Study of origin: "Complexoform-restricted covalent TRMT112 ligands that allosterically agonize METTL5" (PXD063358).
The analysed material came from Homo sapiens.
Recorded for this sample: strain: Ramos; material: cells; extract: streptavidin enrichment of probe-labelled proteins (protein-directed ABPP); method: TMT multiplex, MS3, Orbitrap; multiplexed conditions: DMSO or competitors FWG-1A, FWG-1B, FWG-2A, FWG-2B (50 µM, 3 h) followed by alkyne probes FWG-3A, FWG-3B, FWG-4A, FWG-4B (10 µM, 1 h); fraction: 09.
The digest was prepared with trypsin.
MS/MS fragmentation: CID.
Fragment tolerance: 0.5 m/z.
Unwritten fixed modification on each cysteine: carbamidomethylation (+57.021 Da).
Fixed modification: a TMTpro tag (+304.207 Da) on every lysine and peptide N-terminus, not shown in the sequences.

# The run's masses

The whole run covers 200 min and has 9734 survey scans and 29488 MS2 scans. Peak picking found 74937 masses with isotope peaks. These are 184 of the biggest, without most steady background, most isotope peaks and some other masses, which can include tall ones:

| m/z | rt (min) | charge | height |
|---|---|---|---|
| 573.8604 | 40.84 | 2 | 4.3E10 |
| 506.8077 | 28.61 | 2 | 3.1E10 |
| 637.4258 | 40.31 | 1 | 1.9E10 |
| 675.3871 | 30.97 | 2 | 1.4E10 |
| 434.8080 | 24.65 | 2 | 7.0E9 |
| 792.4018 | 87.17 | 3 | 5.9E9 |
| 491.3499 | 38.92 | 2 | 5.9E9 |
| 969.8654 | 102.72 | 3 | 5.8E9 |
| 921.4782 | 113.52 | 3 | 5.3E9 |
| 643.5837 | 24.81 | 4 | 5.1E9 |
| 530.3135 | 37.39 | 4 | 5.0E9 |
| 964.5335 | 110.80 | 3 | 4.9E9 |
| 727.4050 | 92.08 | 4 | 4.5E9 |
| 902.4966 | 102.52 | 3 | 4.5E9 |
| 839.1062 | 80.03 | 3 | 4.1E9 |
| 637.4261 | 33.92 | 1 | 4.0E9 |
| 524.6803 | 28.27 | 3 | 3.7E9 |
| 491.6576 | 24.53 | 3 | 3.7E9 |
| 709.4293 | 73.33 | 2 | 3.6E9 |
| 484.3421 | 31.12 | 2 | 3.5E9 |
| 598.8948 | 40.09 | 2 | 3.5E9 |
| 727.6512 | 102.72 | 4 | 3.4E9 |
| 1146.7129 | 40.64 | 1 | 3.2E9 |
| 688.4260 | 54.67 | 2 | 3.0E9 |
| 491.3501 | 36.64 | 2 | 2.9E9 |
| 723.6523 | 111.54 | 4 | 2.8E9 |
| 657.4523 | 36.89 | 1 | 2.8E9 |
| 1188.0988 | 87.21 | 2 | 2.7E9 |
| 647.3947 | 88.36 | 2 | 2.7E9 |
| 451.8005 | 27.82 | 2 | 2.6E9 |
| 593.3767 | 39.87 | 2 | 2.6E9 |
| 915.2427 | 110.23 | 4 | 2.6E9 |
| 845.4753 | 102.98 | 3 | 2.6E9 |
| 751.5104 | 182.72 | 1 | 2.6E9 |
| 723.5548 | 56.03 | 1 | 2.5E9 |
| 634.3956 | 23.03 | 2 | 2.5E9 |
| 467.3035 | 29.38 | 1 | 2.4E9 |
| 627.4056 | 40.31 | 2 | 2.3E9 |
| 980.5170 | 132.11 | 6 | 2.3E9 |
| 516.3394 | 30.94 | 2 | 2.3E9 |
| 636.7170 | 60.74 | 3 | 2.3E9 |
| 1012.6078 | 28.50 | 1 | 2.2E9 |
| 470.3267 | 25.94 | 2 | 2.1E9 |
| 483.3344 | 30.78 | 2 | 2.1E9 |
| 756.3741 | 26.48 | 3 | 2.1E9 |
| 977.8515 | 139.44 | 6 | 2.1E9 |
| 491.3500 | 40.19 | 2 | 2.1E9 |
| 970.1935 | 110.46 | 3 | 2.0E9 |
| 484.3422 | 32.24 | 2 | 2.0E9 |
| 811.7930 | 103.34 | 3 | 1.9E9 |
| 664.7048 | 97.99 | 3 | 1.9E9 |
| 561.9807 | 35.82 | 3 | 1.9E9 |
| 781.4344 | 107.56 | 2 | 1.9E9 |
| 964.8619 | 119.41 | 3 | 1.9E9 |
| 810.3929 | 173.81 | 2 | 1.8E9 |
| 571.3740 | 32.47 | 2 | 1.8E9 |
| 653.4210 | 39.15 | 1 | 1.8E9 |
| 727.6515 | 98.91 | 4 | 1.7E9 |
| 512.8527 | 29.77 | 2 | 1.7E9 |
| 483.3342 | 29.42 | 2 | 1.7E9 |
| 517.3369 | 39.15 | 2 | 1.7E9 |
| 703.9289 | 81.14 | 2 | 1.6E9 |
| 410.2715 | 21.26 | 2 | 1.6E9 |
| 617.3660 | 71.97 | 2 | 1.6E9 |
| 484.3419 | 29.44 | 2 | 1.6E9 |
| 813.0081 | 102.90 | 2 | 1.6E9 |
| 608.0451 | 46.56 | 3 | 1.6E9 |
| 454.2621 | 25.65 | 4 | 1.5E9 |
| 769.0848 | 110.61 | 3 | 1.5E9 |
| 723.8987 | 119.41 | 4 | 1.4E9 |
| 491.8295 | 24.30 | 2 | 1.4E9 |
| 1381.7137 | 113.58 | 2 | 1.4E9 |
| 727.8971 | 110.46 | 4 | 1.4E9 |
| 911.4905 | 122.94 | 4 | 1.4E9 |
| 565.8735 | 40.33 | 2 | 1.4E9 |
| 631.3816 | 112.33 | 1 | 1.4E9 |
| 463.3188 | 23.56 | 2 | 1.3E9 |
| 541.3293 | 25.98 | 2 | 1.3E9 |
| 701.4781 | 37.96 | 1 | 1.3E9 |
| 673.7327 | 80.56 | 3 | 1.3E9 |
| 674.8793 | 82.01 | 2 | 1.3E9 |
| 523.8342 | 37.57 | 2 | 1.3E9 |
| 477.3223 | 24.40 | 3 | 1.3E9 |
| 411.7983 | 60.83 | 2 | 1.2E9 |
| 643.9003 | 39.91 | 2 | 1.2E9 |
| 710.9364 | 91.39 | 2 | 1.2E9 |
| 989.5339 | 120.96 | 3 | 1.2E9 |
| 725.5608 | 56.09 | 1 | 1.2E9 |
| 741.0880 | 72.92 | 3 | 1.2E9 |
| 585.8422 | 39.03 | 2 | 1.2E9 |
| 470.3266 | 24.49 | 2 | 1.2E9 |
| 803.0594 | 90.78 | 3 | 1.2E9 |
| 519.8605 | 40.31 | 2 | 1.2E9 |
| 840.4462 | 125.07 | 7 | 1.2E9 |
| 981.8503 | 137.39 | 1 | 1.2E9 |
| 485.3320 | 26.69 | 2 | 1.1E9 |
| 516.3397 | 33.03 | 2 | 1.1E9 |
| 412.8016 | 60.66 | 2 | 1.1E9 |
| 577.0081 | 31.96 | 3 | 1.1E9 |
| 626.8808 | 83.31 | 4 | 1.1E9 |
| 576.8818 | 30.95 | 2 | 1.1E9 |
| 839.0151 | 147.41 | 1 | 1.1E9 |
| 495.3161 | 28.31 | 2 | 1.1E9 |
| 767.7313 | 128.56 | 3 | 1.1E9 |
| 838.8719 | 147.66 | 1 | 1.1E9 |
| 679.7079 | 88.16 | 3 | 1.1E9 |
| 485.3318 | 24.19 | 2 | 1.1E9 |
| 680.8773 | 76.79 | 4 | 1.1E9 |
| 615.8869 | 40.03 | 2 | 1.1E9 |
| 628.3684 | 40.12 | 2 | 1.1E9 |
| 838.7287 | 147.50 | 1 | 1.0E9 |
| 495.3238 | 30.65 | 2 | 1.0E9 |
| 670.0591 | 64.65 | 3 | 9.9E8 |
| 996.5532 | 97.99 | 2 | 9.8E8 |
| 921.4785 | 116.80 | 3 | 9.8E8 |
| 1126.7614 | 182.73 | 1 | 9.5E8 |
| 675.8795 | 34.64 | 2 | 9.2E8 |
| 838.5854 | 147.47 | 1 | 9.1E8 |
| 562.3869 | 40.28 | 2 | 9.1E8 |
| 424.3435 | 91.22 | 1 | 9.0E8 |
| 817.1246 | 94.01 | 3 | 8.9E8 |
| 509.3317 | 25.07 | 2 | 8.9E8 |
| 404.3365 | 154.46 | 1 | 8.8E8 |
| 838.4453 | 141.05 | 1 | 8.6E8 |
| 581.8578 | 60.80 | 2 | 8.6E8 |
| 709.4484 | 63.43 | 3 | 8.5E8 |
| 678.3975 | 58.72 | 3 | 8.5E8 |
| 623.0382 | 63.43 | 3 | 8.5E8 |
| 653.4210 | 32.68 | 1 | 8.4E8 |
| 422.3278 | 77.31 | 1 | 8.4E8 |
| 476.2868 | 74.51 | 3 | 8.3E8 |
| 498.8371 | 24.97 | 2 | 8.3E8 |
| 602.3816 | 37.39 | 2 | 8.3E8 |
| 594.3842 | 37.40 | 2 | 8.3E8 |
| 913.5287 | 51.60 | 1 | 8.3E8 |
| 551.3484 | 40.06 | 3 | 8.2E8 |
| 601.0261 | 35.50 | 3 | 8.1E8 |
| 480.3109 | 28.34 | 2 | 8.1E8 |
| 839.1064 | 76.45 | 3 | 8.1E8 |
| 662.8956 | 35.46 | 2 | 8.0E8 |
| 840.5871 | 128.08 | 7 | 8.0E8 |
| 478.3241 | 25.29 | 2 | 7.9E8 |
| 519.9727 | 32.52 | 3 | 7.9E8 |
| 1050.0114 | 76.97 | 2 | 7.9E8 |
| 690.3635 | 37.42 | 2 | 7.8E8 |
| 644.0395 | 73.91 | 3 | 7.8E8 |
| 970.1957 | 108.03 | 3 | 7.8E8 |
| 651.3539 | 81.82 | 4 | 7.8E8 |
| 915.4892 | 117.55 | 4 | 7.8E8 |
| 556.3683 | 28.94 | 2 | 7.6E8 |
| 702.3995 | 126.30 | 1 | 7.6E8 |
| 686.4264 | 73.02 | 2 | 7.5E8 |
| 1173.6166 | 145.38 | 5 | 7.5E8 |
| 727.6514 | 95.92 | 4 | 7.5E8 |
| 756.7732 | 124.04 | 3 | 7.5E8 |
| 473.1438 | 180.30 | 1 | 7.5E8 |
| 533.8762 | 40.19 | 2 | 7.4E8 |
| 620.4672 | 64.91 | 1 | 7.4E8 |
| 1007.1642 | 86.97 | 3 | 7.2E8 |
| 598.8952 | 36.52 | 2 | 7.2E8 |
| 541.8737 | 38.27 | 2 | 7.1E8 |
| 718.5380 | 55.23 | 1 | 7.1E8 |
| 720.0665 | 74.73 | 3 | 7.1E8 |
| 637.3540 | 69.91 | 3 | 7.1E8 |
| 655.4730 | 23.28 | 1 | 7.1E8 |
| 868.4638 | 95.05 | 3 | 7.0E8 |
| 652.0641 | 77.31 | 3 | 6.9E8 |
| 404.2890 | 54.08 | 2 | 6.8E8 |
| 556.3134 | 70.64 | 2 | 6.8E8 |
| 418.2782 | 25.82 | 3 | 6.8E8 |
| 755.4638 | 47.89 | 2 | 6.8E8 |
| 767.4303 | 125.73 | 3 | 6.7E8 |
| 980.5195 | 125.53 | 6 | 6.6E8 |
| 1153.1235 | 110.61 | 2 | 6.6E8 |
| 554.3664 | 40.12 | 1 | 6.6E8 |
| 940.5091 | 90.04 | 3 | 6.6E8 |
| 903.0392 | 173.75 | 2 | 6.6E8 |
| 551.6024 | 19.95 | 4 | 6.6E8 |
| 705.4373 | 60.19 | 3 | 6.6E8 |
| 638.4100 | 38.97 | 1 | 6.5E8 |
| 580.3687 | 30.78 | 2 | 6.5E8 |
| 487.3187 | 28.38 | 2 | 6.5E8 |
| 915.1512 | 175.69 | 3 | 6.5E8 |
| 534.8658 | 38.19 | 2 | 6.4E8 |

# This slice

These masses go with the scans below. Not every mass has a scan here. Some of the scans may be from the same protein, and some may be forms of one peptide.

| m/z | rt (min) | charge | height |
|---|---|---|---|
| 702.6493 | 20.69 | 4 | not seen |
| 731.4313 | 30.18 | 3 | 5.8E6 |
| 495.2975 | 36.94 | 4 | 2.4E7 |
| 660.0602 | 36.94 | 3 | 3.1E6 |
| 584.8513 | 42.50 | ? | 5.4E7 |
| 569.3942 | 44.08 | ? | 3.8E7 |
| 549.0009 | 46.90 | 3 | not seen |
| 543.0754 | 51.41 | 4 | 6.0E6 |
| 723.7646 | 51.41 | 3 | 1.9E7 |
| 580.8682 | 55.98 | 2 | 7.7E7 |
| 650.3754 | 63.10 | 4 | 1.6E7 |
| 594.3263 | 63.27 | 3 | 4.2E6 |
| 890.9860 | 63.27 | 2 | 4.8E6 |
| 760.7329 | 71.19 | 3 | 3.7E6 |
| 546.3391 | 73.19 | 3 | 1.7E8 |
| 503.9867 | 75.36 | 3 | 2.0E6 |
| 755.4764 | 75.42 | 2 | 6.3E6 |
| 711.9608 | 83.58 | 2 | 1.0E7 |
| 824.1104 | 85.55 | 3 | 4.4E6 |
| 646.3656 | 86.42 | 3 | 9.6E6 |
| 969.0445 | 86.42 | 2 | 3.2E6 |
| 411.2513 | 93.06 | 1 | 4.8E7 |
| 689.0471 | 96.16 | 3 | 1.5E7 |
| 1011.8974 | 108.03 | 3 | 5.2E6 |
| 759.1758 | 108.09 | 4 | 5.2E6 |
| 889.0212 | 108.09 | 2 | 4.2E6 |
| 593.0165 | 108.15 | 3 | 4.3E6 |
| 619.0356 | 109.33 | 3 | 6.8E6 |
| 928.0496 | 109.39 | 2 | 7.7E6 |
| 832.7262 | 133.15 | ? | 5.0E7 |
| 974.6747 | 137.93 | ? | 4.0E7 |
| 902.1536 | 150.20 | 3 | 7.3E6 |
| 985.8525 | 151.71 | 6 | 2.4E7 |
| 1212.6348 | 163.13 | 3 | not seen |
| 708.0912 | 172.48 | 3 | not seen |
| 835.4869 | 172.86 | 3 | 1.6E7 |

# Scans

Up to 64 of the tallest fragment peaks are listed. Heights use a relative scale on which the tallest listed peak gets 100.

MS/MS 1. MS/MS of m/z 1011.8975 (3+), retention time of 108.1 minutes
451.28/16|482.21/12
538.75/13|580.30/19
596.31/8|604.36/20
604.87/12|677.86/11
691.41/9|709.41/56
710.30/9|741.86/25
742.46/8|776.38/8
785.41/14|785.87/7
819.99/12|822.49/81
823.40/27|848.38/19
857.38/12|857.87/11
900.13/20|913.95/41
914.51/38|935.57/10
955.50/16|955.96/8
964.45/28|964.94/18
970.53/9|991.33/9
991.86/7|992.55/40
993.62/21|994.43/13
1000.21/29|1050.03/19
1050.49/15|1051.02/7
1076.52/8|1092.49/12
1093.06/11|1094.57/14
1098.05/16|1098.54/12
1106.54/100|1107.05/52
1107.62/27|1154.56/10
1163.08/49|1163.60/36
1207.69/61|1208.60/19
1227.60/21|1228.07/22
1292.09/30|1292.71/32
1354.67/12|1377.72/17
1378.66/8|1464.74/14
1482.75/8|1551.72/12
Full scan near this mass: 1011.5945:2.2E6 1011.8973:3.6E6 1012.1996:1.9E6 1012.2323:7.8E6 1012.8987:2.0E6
Possible sequences:
#1 GPHLANSILFQSSGLTNGIIEEK (confidence 0.99)
Protein: Guanine nucleotide-binding protein-like 3 (GNL3, Q9BVP2)
Ion assignments: 451.28 y1 | 580.30 y2 | 822.49 y4 | 935.57 y5 | 992.55 y6 | 1377.72 y10 | 1464.74 y11 | 970.53 y15++ | 596.31 b3 | 1094.57 b8 | 1354.67 b10 | 677.86 b10++ | 1482.75 b11 | 741.86 b11++ | 785.41 b12++ | 857.38 b14++ | 1050.03 b18++ | 1107.05 b19++ | 1227.60 b21++ | 1292.09 b22++ | 1076.52 b8-H2O | 819.99 b13-H2O++ | 955.50 b16-H2O++ | 604.36 b9++ or y8++ | 691.41 b4-H2O or y3-H2O | 709.41 y3 or b4 | 913.95 y14++ or b15++ | 964.45 b7-NH3 or b16++ | 1163.08 y19++ or b20++ | 1207.69 y8 or b9 | 823.40 y4 iso1 | 993.62 y6 iso1 | 1378.66 y10 iso1

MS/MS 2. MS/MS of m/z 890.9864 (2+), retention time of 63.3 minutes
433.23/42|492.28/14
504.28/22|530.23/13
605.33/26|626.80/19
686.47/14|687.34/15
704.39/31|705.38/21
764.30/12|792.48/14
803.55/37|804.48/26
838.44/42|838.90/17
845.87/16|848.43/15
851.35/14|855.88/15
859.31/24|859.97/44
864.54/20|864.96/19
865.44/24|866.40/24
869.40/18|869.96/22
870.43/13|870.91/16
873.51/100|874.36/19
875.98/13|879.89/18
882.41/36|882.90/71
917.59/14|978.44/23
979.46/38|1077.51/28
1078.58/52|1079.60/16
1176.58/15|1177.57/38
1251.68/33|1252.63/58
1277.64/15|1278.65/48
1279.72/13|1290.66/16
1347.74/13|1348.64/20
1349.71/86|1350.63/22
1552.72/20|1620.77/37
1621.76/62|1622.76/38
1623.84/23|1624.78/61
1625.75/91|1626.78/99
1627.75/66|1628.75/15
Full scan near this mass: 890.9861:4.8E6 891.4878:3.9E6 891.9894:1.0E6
Possible sequences:
#1 QATVVLNCVGPYR (confidence 0.90)
Protein: Saccharopine dehydrogenase-like oxidoreductase (SCCPDH, Q8NBX0)
Ion assignments: 492.28 y4 | 865.44 y7 | 978.44 y8 | 1077.51 y9 | 1176.58 y10 | 1277.64 y11 | 1348.64 y12 | 433.23 b1 | 504.28 b2 | 605.33 b3 | 704.39 b4 | 803.55 b5 | 686.47 b4-H2O | 687.34 b4-NH3 | 882.41 prec-H2O++ | 882.90 prec-NH3++

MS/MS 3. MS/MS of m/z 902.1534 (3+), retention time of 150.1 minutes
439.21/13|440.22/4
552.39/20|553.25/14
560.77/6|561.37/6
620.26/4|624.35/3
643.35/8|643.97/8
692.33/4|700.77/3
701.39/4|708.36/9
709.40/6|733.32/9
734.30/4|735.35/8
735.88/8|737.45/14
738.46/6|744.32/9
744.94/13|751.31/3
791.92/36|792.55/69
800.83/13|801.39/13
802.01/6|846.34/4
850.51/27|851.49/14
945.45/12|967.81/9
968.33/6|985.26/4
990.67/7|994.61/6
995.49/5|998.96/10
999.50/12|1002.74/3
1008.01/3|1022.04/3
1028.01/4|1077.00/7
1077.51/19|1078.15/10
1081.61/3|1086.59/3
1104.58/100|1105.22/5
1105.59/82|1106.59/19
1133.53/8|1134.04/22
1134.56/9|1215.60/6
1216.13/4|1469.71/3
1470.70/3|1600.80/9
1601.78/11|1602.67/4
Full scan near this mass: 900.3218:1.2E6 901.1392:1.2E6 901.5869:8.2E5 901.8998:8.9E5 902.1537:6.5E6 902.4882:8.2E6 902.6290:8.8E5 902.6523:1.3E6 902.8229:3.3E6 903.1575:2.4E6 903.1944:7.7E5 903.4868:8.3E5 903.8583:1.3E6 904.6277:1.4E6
Possible sequences:
#1 GVYIIGSSGFDSIPADLGVIYTR (confidence 0.90)
Protein: Saccharopine dehydrogenase-like oxidoreductase (SCCPDH, Q8NBX0)
Ion assignments: 439.21 y3 | 552.39 y4 | 708.36 y6 | 1104.58 y10 | 624.35 b3 | 737.45 b4 | 850.51 b5 | 994.61 b7 | 1081.61 b8 | 643.35 b10++ | 700.77 b11++ | 744.32 b12++ | 1600.80 b13 | 801.39 b13++ | 999.50 b17++ | 1077.51 b19++ | 1134.04 b20++ | 1086.59 y10-H2O | 643.97 y12-H2O++ | 1469.71 b12-H2O | 735.35 b12-H2O++ | 791.92 b13-H2O++ | 440.22 y3 iso1 | 738.46 b4 iso1 | 851.49 b5 iso1 | 995.49 b7 iso1 | 1470.70 b12-H2O iso1 | 1601.78 b13 iso1

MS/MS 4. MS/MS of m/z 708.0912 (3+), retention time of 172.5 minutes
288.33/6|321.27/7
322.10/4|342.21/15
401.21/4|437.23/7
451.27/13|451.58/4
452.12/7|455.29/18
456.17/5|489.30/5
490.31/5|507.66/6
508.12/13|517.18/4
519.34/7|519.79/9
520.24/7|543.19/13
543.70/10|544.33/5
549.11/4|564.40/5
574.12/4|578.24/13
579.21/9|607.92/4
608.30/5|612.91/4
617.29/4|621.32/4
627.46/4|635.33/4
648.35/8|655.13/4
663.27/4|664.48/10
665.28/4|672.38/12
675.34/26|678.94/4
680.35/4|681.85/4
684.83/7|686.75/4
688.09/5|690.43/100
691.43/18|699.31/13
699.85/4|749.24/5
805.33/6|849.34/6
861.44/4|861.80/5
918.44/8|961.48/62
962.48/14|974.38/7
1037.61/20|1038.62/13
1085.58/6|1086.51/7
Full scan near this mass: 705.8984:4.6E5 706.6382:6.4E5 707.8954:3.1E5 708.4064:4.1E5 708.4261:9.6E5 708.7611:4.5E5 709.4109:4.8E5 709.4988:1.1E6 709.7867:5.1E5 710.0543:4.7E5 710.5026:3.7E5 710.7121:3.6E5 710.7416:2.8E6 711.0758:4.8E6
Possible sequences:
#1 LCPPELAPAELLLLLR (confidence 0.90)
Protein: BLOC-2 complex member HPS6 (HPS6, Q86YV9)
Ion assignments: 401.21 y3 | 1037.61 y9 | 519.79 y9++ | 578.24 b2 | 675.34 b3 | 451.27 b5++ | 1085.58 b7 | 1038.62 y9 iso1

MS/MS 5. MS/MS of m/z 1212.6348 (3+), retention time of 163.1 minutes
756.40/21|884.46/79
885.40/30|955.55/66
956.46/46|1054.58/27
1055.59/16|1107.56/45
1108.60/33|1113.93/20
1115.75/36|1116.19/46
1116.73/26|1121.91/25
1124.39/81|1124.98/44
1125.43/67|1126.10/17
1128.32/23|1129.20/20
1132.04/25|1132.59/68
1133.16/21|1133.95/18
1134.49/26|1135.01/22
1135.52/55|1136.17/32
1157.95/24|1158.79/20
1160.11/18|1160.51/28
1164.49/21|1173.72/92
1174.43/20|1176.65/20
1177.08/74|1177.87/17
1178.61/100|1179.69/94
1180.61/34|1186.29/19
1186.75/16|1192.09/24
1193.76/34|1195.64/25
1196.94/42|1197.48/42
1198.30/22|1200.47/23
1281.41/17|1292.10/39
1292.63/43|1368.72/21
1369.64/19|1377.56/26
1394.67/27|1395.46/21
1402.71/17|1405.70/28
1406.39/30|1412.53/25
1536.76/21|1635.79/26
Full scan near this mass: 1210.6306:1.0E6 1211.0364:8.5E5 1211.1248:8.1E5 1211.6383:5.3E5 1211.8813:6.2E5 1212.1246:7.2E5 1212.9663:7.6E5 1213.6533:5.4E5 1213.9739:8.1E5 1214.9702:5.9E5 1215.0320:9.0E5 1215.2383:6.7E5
Possible sequences:
#1 VSM(+15.99)ELGGLAPFIVFDSANVDQAVAGAM(+15.99)ASK (confidence 0.90)
Protein: Succinate-semialdehyde dehydrogenase, mitochondrial (ALDH5A1, P51649)
Ion assignments: 756.40 y4 | 884.46 y6 | 955.55 y7 | 1054.58 y8 | 1368.72 y11 | 1178.61 b9 | 1134.49 b19++ | 1192.09 b20++ | 1292.10 b22++ | 1635.79 y14-NH3 | 1160.51 b9-H2O | 1107.56 b8 or y19++ | 1405.70 b25++ or b11-NH3 | 885.40 y6 iso1 | 956.46 y7 iso1 | 1055.59 y8 iso1 | 1179.69 b9 iso1 | 1369.64 y11 iso1

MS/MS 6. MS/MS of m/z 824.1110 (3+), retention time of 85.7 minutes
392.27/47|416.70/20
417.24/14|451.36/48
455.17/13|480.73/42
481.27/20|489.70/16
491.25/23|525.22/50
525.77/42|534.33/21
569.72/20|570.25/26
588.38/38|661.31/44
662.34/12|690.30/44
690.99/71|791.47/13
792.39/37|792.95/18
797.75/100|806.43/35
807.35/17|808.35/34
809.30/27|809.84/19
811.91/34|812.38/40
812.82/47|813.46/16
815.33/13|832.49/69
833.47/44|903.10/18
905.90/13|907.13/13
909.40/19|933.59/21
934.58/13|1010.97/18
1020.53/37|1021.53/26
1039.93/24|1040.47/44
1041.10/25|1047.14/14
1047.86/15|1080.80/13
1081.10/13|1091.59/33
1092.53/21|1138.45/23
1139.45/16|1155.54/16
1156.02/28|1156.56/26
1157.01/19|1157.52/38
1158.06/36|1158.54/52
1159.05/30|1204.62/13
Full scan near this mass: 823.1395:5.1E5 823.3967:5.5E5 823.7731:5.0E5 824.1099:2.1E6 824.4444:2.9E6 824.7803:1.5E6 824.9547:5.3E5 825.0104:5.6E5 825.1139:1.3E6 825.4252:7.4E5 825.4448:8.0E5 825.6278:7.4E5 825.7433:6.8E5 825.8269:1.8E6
Possible sequences:
#1 SPGDFTSAAQLASTPFHK (confidence 0.99)
Protein: Mitotic checkpoint serine/threonine-protein kinase BUB1 (BUB1, O43683)
Ion assignments: 451.36 y1 | 588.38 y2 | 832.49 y4 | 416.70 y4++ | 933.59 y5 | 1020.53 y6 | 1091.59 y7 | 1204.62 y8 | 1040.47 y17++ | 392.27 b1 | 661.31 b4 | 808.35 b5 | 909.40 b6 | 1138.45 b9 | 569.72 b9++ | 690.30 b11++ | 1010.97 b17++ | 662.34 b4 iso1 | 833.47 y4 iso1 | 934.58 y5 iso1 | 1021.53 y6 iso1 | 1092.53 y7 iso1 | 1139.45 b9 iso1

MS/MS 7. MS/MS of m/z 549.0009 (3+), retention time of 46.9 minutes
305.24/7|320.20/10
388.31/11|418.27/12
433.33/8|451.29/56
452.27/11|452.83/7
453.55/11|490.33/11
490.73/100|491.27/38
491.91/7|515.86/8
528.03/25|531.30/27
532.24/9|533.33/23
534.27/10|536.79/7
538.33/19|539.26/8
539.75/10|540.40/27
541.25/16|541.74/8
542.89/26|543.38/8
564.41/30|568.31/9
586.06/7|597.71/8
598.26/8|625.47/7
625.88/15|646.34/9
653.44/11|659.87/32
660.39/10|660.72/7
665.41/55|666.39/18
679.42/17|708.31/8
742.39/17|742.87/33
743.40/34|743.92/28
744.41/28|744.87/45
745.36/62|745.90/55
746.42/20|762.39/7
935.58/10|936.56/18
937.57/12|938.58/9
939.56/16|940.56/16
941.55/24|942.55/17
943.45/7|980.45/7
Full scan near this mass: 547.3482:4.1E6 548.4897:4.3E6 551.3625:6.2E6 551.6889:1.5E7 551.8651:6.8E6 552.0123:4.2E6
Possible sequences:
#1 RVSFADTIK (confidence 0.60)
Protein: Outer kinetochore KNL1 complex subunit KNL1 (KNL1, Q8NG31), if the peptide is right
Ion assignments: 451.29 y1 | 564.41 y2 | 665.41 y3 | 980.45 b6 | 490.73 b6++ | 597.71 b8++ | 762.39 y4-H2O | 452.27 y1 iso1 | 666.39 y3 iso1

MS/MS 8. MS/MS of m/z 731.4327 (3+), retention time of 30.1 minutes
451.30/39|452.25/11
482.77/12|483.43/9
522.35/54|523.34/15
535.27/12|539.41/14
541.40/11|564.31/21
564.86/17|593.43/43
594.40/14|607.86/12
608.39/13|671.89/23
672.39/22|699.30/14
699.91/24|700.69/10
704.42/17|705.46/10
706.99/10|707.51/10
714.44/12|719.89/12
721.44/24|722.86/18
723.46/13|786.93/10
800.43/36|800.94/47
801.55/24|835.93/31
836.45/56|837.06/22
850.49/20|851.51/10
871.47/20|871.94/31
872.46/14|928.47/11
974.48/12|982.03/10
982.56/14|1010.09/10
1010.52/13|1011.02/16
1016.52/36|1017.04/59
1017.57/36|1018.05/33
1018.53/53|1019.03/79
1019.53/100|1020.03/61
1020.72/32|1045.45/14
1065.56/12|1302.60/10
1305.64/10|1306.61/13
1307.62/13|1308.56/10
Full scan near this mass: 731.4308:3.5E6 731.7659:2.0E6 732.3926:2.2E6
Possible sequences:
#1 KGGLYSQEQAAK (confidence 0.99)
Protein: Guanine nucleotide-binding protein-like 3-like protein (GNL3L, Q9NVN8)
Ion assignments: 451.30 y1 | 522.35 y2 | 593.43 y3 | 721.44 y4 | 850.49 y5 | 1065.56 y7 | 699.91 y10++ | 482.77 b4++ | 564.31 b5++ | 607.86 b6++ | 672.39 b7++ | 800.94 b9++ | 836.45 b10++ | 871.94 b11++ | 704.42 y4-NH3 | 452.25 y1 iso1 | 523.34 y2 iso1 | 594.40 y3 iso1 | 705.46 y4-NH3 iso1

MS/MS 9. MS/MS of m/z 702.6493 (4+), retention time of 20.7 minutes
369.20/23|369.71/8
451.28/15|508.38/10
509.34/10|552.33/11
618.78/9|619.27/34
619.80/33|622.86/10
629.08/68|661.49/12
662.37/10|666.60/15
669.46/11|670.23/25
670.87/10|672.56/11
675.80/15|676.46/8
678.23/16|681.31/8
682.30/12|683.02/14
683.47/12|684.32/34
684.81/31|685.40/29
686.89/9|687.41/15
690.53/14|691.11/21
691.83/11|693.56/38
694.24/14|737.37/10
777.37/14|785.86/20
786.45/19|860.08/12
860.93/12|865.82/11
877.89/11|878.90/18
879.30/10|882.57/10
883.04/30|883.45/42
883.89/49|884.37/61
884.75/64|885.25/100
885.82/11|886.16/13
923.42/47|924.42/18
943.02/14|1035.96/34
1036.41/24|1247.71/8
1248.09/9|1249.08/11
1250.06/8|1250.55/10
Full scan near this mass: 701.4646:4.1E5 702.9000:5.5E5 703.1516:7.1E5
Possible sequences:
#1 KPSGSGDQSKPNCTK (confidence 0.99)
Protein: DnaJ homolog subfamily B member 14 (DNAJB14, Q8TBM8)
Ion assignments: 451.28 y1 | 552.33 y2 | 923.42 y5 | 785.86 y8++ | 1035.96 y14++ | 737.37 b1 | 619.27 b7++ | 683.47 b8++ | 943.02 b10++ | 629.08 b10+++ | 924.42 y5 iso1

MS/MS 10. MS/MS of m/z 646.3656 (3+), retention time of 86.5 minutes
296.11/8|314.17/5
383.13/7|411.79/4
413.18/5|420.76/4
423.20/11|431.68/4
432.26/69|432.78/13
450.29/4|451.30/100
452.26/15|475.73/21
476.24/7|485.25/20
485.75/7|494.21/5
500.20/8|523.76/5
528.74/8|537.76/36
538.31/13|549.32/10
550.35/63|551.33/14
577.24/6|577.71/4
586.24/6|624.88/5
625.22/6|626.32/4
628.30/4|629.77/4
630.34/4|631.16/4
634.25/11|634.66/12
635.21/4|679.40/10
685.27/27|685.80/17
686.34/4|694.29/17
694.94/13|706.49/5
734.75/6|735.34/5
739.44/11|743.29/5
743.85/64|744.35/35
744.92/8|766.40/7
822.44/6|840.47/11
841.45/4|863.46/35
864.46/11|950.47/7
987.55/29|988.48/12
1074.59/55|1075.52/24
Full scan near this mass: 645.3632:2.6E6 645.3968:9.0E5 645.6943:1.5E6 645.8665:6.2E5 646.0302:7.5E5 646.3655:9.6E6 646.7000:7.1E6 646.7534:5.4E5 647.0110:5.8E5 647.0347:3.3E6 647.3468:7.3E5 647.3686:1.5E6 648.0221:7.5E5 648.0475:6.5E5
Possible sequences:
#1 ASYLTFSPSEVK (confidence 0.99)
Protein: Delta-1-pyrroline-5-carboxylate synthase (ALDH18A1, P54886)
Ion assignments: 451.30 y1 | 550.35 y2 | 679.40 y3 | 766.40 y4 | 863.46 y5 | 432.26 y5++ | 950.47 y6 | 475.73 y6++ | 549.32 y7++ | 739.44 b4 | 840.47 b5 | 987.55 b6 | 1074.59 b7 | 537.76 b7++ | 694.29 b10++ | 743.85 b11++ | 822.44 b5-H2O | 485.25 b6-H2O++ | 528.74 b7-H2O++ | 685.27 b10-H2O++ | 452.26 y1 iso1 | 551.33 y2 iso1 | 841.45 b5 iso1 | 864.46 y5 iso1 | 988.48 b6 iso1 | 1075.52 b7 iso1

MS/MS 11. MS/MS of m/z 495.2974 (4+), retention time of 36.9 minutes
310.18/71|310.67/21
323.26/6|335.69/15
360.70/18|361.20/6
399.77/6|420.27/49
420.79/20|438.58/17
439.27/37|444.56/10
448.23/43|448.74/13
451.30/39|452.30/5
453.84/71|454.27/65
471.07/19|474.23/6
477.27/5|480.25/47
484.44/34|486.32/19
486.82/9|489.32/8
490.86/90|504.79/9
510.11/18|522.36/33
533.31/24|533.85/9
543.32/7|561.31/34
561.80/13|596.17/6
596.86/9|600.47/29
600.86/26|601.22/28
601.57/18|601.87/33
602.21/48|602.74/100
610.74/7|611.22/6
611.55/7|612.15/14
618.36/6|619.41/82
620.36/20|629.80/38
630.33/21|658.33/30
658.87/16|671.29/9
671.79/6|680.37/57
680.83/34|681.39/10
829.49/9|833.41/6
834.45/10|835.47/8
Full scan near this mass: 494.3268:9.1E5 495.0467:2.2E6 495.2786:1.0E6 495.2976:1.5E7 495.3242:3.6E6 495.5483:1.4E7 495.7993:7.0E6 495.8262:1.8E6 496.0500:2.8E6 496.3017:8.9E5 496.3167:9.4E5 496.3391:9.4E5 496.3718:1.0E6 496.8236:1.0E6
Possible sequences:
#1 RVYGDIIHTPAK (confidence 0.99)
Protein: Succinate-semialdehyde dehydrogenase, mitochondrial (ALDH5A1, P51649)
Ion assignments: 451.30 y1 | 522.36 y2 | 619.41 y3 | 504.79 b6++ | 561.31 b7++ | 629.80 b8++ | 680.37 b9++ | 454.27 b9+++ | 543.32 b2-NH3 | 490.86 prec-H2O++++ | 452.30 y1 iso1 | 620.36 y3 iso1

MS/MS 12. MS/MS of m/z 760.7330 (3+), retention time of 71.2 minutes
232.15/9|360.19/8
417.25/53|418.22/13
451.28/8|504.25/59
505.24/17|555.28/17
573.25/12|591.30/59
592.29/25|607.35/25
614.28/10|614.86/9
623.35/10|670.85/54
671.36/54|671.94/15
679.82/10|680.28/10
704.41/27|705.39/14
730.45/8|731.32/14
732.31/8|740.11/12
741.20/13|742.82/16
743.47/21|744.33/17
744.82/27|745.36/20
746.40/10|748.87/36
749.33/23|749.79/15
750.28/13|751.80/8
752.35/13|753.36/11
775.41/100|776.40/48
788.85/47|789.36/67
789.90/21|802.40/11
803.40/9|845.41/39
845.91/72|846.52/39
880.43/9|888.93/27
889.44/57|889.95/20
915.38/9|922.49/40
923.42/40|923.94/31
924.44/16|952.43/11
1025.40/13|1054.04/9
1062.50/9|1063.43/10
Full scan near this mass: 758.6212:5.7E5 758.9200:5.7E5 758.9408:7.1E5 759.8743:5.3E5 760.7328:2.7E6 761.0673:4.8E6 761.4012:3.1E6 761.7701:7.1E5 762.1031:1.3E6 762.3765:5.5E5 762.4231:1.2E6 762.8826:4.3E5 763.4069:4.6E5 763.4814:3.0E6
Possible sequences:
#1 SSGAPAPGSGATIFALSSGQGR (confidence 0.90)
Protein: 5-taurinomethyluridine-[tRNA] synthase subunit GTPB3, mitochondrial (GTPBP3, Q969Y2)
Ion assignments: 232.15 y2 | 360.19 y3 | 417.25 y4 | 504.25 y5 | 591.30 y6 | 922.49 y9 | 607.35 b4 | 623.35 b12++ | 679.82 b13++ | 845.91 b16++ | 889.44 b17++ | 1025.40 b20++ | 1054.04 b21++ | 670.85 b13-H2O++ | 451.28 a2 | 573.25 y6-H2O or b11++ | 704.41 y7 or b5 | 775.41 y8 or b6 | 788.85 y17++ or b15++ | 418.22 y4 iso1 | 505.24 y5 iso1 | 592.29 y6 iso1

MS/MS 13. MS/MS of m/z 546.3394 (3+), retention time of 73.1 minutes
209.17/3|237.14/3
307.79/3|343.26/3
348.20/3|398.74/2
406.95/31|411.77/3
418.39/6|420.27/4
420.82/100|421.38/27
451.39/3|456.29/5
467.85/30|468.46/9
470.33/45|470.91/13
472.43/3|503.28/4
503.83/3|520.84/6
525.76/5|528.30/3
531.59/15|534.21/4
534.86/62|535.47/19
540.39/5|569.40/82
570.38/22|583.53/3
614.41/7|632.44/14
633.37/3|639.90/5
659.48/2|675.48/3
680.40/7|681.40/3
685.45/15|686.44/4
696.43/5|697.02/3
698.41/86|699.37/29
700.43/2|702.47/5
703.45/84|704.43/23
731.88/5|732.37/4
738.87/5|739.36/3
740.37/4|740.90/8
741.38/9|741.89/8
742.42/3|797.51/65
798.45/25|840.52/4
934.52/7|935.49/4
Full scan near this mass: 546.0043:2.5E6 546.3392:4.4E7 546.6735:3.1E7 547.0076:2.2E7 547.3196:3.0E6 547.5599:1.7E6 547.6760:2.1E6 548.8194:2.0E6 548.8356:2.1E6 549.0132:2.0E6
Possible sequences:
#1 LITAHVEPLLAR (confidence 0.99)
Protein: Interferon regulatory factor 4 (IRF4, Q15306)
Ion assignments: 472.43 y4 | 569.40 y5 | 698.41 y6 | 797.51 y7 | 934.52 y8 | 467.85 y8++ | 418.39 b1 | 632.44 b3 | 703.45 b4 | 840.52 b5 | 420.82 b5++ | 470.33 b6++ | 534.86 b7++ | 583.53 b8++ | 639.90 b9++ | 696.43 b10++ | 614.41 b3-H2O | 685.45 b4-H2O | 570.38 y5 iso1 | 633.37 b3 iso1 | 686.44 b4-H2O iso1 | 699.37 y6 iso1 | 704.43 b4 iso1 | 798.45 y7 iso1 | 935.49 y8 iso1

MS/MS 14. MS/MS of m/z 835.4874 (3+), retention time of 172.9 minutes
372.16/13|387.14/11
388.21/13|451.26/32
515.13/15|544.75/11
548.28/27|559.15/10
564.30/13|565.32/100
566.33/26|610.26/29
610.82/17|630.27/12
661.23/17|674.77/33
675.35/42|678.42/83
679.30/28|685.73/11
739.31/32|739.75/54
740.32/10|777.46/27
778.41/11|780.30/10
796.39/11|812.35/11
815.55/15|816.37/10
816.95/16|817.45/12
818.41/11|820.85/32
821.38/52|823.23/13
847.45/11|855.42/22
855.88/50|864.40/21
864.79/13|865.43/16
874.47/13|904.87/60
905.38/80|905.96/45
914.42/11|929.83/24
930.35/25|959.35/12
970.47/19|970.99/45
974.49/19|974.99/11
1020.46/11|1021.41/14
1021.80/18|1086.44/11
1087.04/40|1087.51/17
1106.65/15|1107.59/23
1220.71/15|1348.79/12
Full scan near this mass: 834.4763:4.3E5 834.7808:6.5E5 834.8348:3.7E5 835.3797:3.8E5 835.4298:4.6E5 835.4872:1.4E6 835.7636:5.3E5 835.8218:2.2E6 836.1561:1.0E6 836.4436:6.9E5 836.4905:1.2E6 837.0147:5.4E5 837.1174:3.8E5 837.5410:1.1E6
Possible sequences:
#1 IVLFDTLLEEYSVLNK (confidence 0.99)
Protein: CAAX prenyl protease 1 homolog (ZMPSTE24, O75844)
Ion assignments: 451.26 y1 | 565.32 y2 | 678.42 y3 | 630.27 b3 | 1106.65 b7 | 610.26 b8++ | 1348.79 b9 | 675.35 b9++ | 739.75 b10++ | 821.38 b11++ | 914.42 b13++ | 970.99 b14++ | 548.28 y2-NH3 | 847.45 y5-NH3 | 874.47 b5-H2O | 904.87 b13-H2O++ | 777.46 y4 or b4 | 855.42 b12-H2O++ or y12-H2O++ | 864.79 y12++ or b12++ | 566.33 y2 iso1 | 679.30 y3 iso1

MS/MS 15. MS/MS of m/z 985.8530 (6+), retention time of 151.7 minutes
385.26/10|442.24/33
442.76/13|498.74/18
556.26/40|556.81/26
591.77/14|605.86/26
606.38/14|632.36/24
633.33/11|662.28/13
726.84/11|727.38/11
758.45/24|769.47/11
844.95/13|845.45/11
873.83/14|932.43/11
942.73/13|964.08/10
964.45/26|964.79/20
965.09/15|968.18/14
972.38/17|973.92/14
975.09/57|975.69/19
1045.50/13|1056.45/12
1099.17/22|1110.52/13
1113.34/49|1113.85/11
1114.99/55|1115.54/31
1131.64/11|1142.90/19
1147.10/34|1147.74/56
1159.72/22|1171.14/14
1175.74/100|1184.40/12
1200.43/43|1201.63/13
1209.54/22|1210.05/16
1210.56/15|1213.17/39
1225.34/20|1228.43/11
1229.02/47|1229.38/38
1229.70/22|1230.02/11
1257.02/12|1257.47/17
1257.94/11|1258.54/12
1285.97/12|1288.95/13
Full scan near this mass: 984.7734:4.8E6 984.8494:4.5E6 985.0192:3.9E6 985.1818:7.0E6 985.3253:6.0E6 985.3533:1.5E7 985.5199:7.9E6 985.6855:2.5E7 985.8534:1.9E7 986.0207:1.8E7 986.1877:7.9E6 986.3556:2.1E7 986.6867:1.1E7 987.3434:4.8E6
Possible sequences: unknown

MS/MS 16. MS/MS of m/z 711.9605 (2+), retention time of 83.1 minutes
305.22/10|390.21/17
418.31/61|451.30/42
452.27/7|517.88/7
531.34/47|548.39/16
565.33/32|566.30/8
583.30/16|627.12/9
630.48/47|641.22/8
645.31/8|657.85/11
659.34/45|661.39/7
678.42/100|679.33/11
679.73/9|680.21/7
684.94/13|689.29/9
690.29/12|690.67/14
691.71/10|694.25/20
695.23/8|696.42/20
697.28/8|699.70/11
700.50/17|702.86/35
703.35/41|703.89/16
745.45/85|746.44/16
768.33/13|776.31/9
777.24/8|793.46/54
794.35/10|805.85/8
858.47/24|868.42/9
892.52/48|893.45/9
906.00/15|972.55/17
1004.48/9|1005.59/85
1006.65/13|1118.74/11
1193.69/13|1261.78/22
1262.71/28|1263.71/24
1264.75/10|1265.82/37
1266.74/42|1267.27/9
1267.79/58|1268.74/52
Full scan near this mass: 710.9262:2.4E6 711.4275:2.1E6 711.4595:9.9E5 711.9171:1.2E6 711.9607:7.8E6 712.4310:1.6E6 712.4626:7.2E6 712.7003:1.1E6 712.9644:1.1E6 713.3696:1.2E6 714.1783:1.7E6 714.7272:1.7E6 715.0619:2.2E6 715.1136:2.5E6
Possible sequences:
#1 LLVDINK (confidence 0.99)
Protein: Outer kinetochore KNL1 complex subunit KNL1 (KNL1, Q8NG31)
Ion assignments: 451.30 y1 | 565.33 y2 | 678.42 y3 | 793.46 y4 | 892.52 y5 | 1005.59 y6 | 418.31 b1 | 531.34 b2 | 630.48 b3 | 745.45 b4 | 858.47 b5 | 972.55 b6 | 548.39 y2-NH3 | 661.39 y3-NH3 | 390.21 a1 | 703.35 prec-H2O++ | 452.27 y1 iso1 | 566.30 y2 iso1 | 679.33 y3 iso1 | 746.44 b4 iso1 | 794.35 y4 iso1 | 893.45 y5 iso1 | 1006.65 y6 iso1

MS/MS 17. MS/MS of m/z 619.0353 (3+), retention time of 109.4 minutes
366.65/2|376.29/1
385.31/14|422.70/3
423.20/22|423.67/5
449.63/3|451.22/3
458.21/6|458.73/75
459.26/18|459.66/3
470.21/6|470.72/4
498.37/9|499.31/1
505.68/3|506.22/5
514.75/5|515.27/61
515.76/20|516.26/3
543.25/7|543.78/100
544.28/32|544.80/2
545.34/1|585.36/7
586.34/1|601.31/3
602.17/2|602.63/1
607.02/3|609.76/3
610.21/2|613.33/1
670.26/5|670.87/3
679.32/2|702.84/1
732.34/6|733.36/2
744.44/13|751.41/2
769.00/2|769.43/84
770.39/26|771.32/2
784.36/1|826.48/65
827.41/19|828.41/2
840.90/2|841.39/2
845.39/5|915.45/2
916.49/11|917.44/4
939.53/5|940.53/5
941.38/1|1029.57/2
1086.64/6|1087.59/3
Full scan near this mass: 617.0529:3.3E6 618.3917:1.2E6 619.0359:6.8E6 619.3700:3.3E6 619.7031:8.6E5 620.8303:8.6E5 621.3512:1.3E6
Possible sequences:
#1 ALDAGLALGPSSPLLR (confidence 0.99)
Protein: BLOC-2 complex member HPS6 (HPS6, Q86YV9)
Ion assignments: 498.37 y4 | 585.36 y5 | 769.43 y7 | 385.31 y7++ | 826.48 y8 | 939.53 y9 | 470.21 y9++ | 732.34 b5 | 845.39 b6 | 423.20 b6++ | 916.49 b7 | 458.73 b7++ | 1029.57 b8 | 515.27 b8++ | 1086.64 b9 | 543.78 b9++ | 679.32 b12++ | 499.31 y4 iso1 | 733.36 b5 iso1 | 770.39 y7 iso1 | 827.41 y8 iso1 | 917.44 b7 iso1 | 1087.59 b9 iso1

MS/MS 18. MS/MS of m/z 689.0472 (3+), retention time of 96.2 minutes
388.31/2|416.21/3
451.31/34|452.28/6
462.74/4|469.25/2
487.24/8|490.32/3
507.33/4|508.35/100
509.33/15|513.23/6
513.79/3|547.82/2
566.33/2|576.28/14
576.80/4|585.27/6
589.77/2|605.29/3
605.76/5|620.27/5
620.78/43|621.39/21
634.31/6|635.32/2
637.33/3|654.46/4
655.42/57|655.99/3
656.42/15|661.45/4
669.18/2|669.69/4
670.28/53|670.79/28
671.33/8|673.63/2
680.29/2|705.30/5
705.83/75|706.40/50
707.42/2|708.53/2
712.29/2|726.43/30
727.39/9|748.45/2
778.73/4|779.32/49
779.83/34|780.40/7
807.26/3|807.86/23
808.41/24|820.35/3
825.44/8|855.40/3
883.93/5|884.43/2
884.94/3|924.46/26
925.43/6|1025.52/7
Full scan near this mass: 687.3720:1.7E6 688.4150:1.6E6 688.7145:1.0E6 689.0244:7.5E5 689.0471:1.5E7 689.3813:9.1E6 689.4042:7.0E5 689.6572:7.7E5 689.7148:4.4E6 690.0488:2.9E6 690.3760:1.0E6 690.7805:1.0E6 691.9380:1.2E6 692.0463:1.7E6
Possible sequences:
#1 EMM(+15.99)LVTSGAVAFGK (confidence 0.55)
#2 EM(+15.99)MLVTSGAVAFGK (confidence 0.45)
Protein: Delta-1-pyrroline-5-carboxylate synthase (ALDH18A1, P54886)
Ion assignments for the first candidate: 451.31 y1 | 508.35 y2 | 655.42 y3 | 726.43 y4 | 712.29 b3 | 924.46 b5 | 1025.52 b6 | 585.27 b8++ | 670.28 b10++ | 705.83 b11++ | 779.32 b12++ | 807.86 b13++ | 490.32 y2-H2O | 576.28 b8-H2O++ | 620.78 b9++ or y10++ | 825.44 b4 or y5 | 452.28 y1 iso1 | 509.33 y2 iso1 | 727.39 y4 iso1 | 925.43 b5 iso1

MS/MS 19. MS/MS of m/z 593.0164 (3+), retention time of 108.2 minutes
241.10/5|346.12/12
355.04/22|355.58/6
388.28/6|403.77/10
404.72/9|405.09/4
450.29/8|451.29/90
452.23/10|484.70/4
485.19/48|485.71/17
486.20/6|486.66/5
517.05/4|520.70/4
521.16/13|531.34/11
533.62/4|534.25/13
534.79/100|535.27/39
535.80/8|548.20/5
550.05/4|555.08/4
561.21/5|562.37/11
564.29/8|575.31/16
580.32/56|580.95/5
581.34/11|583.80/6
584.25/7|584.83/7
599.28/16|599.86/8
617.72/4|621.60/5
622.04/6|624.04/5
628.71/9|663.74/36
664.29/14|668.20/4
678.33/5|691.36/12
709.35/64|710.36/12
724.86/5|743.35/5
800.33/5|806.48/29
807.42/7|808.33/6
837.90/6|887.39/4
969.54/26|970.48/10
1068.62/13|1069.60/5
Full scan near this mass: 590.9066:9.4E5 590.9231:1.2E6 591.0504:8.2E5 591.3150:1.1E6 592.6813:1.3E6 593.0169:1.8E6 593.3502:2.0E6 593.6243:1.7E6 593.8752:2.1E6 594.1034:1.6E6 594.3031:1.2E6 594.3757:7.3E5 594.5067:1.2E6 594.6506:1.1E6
Possible sequences:
#1 LIFQYVEEK (confidence 0.99)
Protein: Outer kinetochore KNL1 complex subunit KNL1 (KNL1, Q8NG31)
Ion assignments: 451.29 y1 | 580.32 y2 | 709.35 y3 | 624.04 y7++ | 531.34 b2 | 678.33 b3 | 806.48 b4 | 403.77 b4++ | 969.54 b5 | 485.19 b5++ | 1068.62 b6 | 534.79 b6++ | 599.28 b7++ | 663.74 b8++ | 562.37 y2-H2O | 691.36 y3-H2O | 452.23 y1 iso1 | 710.36 y3 iso1 | 807.42 b4 iso1 | 970.48 b5 iso1 | 1069.60 b6 iso1

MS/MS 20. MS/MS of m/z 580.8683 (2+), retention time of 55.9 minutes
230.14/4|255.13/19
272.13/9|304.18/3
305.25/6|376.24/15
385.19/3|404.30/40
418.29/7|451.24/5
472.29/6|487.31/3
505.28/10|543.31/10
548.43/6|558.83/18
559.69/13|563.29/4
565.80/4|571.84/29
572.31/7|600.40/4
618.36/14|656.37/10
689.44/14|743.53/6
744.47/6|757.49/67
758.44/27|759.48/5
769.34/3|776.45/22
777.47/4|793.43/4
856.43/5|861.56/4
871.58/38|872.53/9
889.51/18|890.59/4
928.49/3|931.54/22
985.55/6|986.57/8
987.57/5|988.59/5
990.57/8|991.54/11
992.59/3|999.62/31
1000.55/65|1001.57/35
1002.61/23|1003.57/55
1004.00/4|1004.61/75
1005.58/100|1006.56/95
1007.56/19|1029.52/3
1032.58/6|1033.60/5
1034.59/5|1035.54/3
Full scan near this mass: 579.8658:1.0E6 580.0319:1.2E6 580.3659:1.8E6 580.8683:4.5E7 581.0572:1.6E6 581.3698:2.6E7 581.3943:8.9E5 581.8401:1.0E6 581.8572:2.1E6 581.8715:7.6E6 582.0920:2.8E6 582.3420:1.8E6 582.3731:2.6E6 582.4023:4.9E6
Possible sequences:
#1 VTIASLPR (confidence 0.99)
Protein: Inositol 1,4,5-triphosphate receptor associated 2 (IRAG2, Q12912)
Ion assignments: 272.13 y2 | 385.19 y3 | 472.29 y4 | 543.31 y5 | 656.37 y6 | 757.49 y7 | 404.30 b1 | 505.28 b2 | 618.36 b3 | 689.44 b4 | 776.45 b5 | 889.51 b6 | 986.57 b7 | 255.13 y2-NH3 | 487.31 b2-H2O | 600.40 b3-H2O | 871.58 b6-H2O | 376.24 a1 | 861.56 a6 | 571.84 prec-H2O++ | 777.47 b5 iso1 | 872.53 b6-H2O iso1 | 890.59 b6 iso1 | 987.57 b7 iso1

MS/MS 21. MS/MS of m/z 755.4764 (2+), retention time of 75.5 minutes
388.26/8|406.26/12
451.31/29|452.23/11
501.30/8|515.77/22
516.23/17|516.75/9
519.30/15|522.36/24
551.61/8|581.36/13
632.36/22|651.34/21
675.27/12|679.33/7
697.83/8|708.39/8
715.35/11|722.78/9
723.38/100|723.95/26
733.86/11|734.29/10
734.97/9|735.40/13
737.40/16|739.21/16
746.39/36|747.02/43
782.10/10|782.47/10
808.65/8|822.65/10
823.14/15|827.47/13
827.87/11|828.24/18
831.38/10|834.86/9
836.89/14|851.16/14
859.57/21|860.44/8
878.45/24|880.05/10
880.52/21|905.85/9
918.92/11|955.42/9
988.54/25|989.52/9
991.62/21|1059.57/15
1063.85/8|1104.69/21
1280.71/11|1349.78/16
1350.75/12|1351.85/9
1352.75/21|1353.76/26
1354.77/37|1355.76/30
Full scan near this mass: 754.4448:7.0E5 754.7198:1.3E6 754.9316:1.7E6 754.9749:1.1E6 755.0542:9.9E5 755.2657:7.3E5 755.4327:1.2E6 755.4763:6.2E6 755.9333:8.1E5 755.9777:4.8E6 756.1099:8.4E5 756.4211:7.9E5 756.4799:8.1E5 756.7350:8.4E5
Possible sequences:
#1 TILNLEAK (confidence 0.99)
Protein: Inositol 1,4,5-triphosphate receptor associated 2 (IRAG2, Q12912)
Ion assignments: 451.31 y1 | 522.36 y2 | 651.34 y3 | 878.45 y5 | 991.62 y6 | 1104.69 y7 | 406.26 b1 | 519.30 b2 | 632.36 b3 | 859.57 b5 | 988.54 b6 | 1059.57 b7 | 501.30 b2-H2O | 452.23 y1 iso1 | 989.52 b6 iso1

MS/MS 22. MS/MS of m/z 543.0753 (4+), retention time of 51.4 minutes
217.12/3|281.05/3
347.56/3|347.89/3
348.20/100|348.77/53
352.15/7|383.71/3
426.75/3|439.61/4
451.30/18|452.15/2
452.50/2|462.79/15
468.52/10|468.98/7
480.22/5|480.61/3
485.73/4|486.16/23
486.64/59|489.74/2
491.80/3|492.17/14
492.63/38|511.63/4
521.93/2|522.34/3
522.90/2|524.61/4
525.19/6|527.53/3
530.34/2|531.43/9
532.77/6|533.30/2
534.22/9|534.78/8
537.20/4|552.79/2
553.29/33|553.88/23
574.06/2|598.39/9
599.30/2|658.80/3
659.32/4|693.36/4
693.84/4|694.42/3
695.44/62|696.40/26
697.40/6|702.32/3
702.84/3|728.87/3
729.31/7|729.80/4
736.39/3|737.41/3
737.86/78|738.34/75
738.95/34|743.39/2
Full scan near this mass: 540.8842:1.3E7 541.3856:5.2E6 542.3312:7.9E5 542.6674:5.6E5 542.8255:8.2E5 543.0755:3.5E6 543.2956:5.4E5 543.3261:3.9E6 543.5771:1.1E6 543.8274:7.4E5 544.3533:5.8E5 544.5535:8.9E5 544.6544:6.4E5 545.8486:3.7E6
Possible sequences:
#1 KDPGVPNSAPFK (confidence 0.99)
Protein: Guanine nucleotide-binding protein-like 3 (GNL3, Q9BVP2)
Ion assignments: 451.30 y1 | 598.39 y2 | 695.44 y3 | 348.20 y3++ | 737.41 b1 | 553.29 b5++ | 737.86 b9++ | 452.15 y1 iso1 | 599.30 y2 iso1 | 696.40 y3 iso1

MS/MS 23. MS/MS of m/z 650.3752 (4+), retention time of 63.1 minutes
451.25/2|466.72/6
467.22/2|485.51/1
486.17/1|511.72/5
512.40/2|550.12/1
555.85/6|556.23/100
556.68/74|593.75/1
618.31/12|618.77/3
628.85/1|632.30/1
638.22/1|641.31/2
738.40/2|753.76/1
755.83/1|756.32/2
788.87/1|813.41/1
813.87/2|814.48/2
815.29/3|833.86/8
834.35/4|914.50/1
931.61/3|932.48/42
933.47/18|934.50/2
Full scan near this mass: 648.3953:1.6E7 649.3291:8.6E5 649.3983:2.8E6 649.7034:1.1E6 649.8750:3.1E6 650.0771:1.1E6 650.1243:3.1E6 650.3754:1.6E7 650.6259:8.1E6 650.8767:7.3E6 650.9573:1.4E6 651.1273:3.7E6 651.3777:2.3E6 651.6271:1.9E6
Possible sequences:
#1 FREGIDKPDPPTWK (confidence 0.90)
Protein: Interferon regulatory factor 4 (IRF4, Q15306)
Ion assignments: 451.25 y1 | 738.40 y3 | 932.48 y5 | 466.72 y5++ | 511.72 b6++ | 833.86 b9++ | 556.23 b9+++ | 933.47 y5 iso1

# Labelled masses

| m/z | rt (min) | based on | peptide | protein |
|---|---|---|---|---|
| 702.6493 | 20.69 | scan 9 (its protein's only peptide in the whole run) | KPSGSGDQSKPNCTK | DNAJB14 (rests on one peptide) |
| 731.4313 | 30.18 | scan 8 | KGGLYSQEQAAK | GNL3L |
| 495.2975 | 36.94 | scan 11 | RVYGDIIHTPAK | ALDH5A1 |
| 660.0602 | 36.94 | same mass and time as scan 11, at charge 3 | RVYGDIIHTPAK | ALDH5A1 |
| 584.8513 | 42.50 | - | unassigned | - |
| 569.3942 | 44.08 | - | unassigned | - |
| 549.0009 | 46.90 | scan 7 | RVSFADTIK (uncertain) | KNL1, if the peptide is right |
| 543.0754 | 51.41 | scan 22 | KDPGVPNSAPFK | GNL3 |
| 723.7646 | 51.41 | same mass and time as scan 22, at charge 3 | KDPGVPNSAPFK | GNL3 |
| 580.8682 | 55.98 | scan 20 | VTIASLPR | IRAG2 |
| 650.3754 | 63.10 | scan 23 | FREGIDKPDPPTWK | IRF4 |
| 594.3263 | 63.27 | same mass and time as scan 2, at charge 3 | QATVVLNCVGPYR | SCCPDH |
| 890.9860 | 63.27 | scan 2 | QATVVLNCVGPYR | SCCPDH |
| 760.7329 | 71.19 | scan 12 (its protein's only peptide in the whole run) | SSGAPAPGSGATIFALSSGQGR | GTPBP3 (rests on one peptide) |
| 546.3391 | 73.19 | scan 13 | LITAHVEPLLAR | IRF4 |
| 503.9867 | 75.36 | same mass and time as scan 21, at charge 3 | TILNLEAK | IRAG2 |
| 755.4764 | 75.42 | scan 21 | TILNLEAK | IRAG2 |
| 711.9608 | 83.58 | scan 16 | LLVDINK | KNL1 |
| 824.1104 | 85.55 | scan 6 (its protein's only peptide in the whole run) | SPGDFTSAAQLASTPFHK | BUB1 (rests on one peptide) |
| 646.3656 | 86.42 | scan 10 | ASYLTFSPSEVK | ALDH18A1 |
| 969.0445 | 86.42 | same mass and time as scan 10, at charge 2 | ASYLTFSPSEVK | ALDH18A1 |
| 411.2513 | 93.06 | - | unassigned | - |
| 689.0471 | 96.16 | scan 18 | EMM(+15.99)LVTSGAVAFGK (site uncertain) | ALDH18A1 |
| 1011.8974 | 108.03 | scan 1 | GPHLANSILFQSSGLTNGIIEEK | GNL3 |
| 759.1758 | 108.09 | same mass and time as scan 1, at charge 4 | GPHLANSILFQSSGLTNGIIEEK | GNL3 |
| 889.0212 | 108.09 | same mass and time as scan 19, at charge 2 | LIFQYVEEK | KNL1 |
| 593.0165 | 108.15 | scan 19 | LIFQYVEEK | KNL1 |
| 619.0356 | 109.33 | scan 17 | ALDAGLALGPSSPLLR | HPS6 |
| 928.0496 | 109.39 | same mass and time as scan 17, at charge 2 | ALDAGLALGPSSPLLR | HPS6 |
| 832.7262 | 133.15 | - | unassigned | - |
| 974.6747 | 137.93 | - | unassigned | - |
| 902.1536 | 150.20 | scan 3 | GVYIIGSSGFDSIPADLGVIYTR | SCCPDH |
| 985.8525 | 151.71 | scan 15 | unassigned | - |
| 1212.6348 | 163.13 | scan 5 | VSM(+15.99)ELGGLAPFIVFDSANVDQAVAGAM(+15.99)ASK | ALDH5A1 |
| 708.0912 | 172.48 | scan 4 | LCPPELAPAELLLLLR | HPS6 |
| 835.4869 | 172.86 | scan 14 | IVLFDTLLEEYSVLNK | ZMPSTE24 |

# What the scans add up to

- Scans 1 and 22: 2 peptides of Guanine nucleotide-binding protein-like 3 (GNL3, Q9BVP2). These scans cover residues 46-57 and 445-467 of its 549 residues.
- Scans 2 and 3: 2 peptides of Saccharopine dehydrogenase-like oxidoreductase (SCCPDH, Q8NBX0). These scans cover residues 91-103 and 145-167 of its 429 residues.
- Scans 4 and 17: 2 peptides of BLOC-2 complex member HPS6 (HPS6, Q86YV9). These scans cover residues 652-667 and 694-709 of its 775 residues.
- Scans 5 and 11: 2 peptides of Succinate-semialdehyde dehydrogenase, mitochondrial (ALDH5A1, P51649). These scans cover residues 173-184 and 303-332 of its 535 residues.
- Scans 10 and 18: 2 peptides of Delta-1-pyrroline-5-carboxylate synthase (ALDH18A1, P54886). These scans cover residues 111-124 and 651-662 of its 795 residues.
- Scans 13 and 23: 2 peptides of Interferon regulatory factor 4 (IRF4, Q15306). These scans cover residues 81-94 and 400-411 of its 451 residues.
- Scans 16 and 19: 2 peptides of Outer kinetochore KNL1 complex subunit KNL1 (KNL1, Q8NG31). These scans cover residues 1970-1976 and 2201-2209 of its 2342 residues. Scan 7 may belong here too.
- Scans 20 and 21: 2 peptides of Inositol 1,4,5-triphosphate receptor associated 2 (IRAG2, Q12912). These scans cover residues 157-164 and 374-381 of its 555 residues.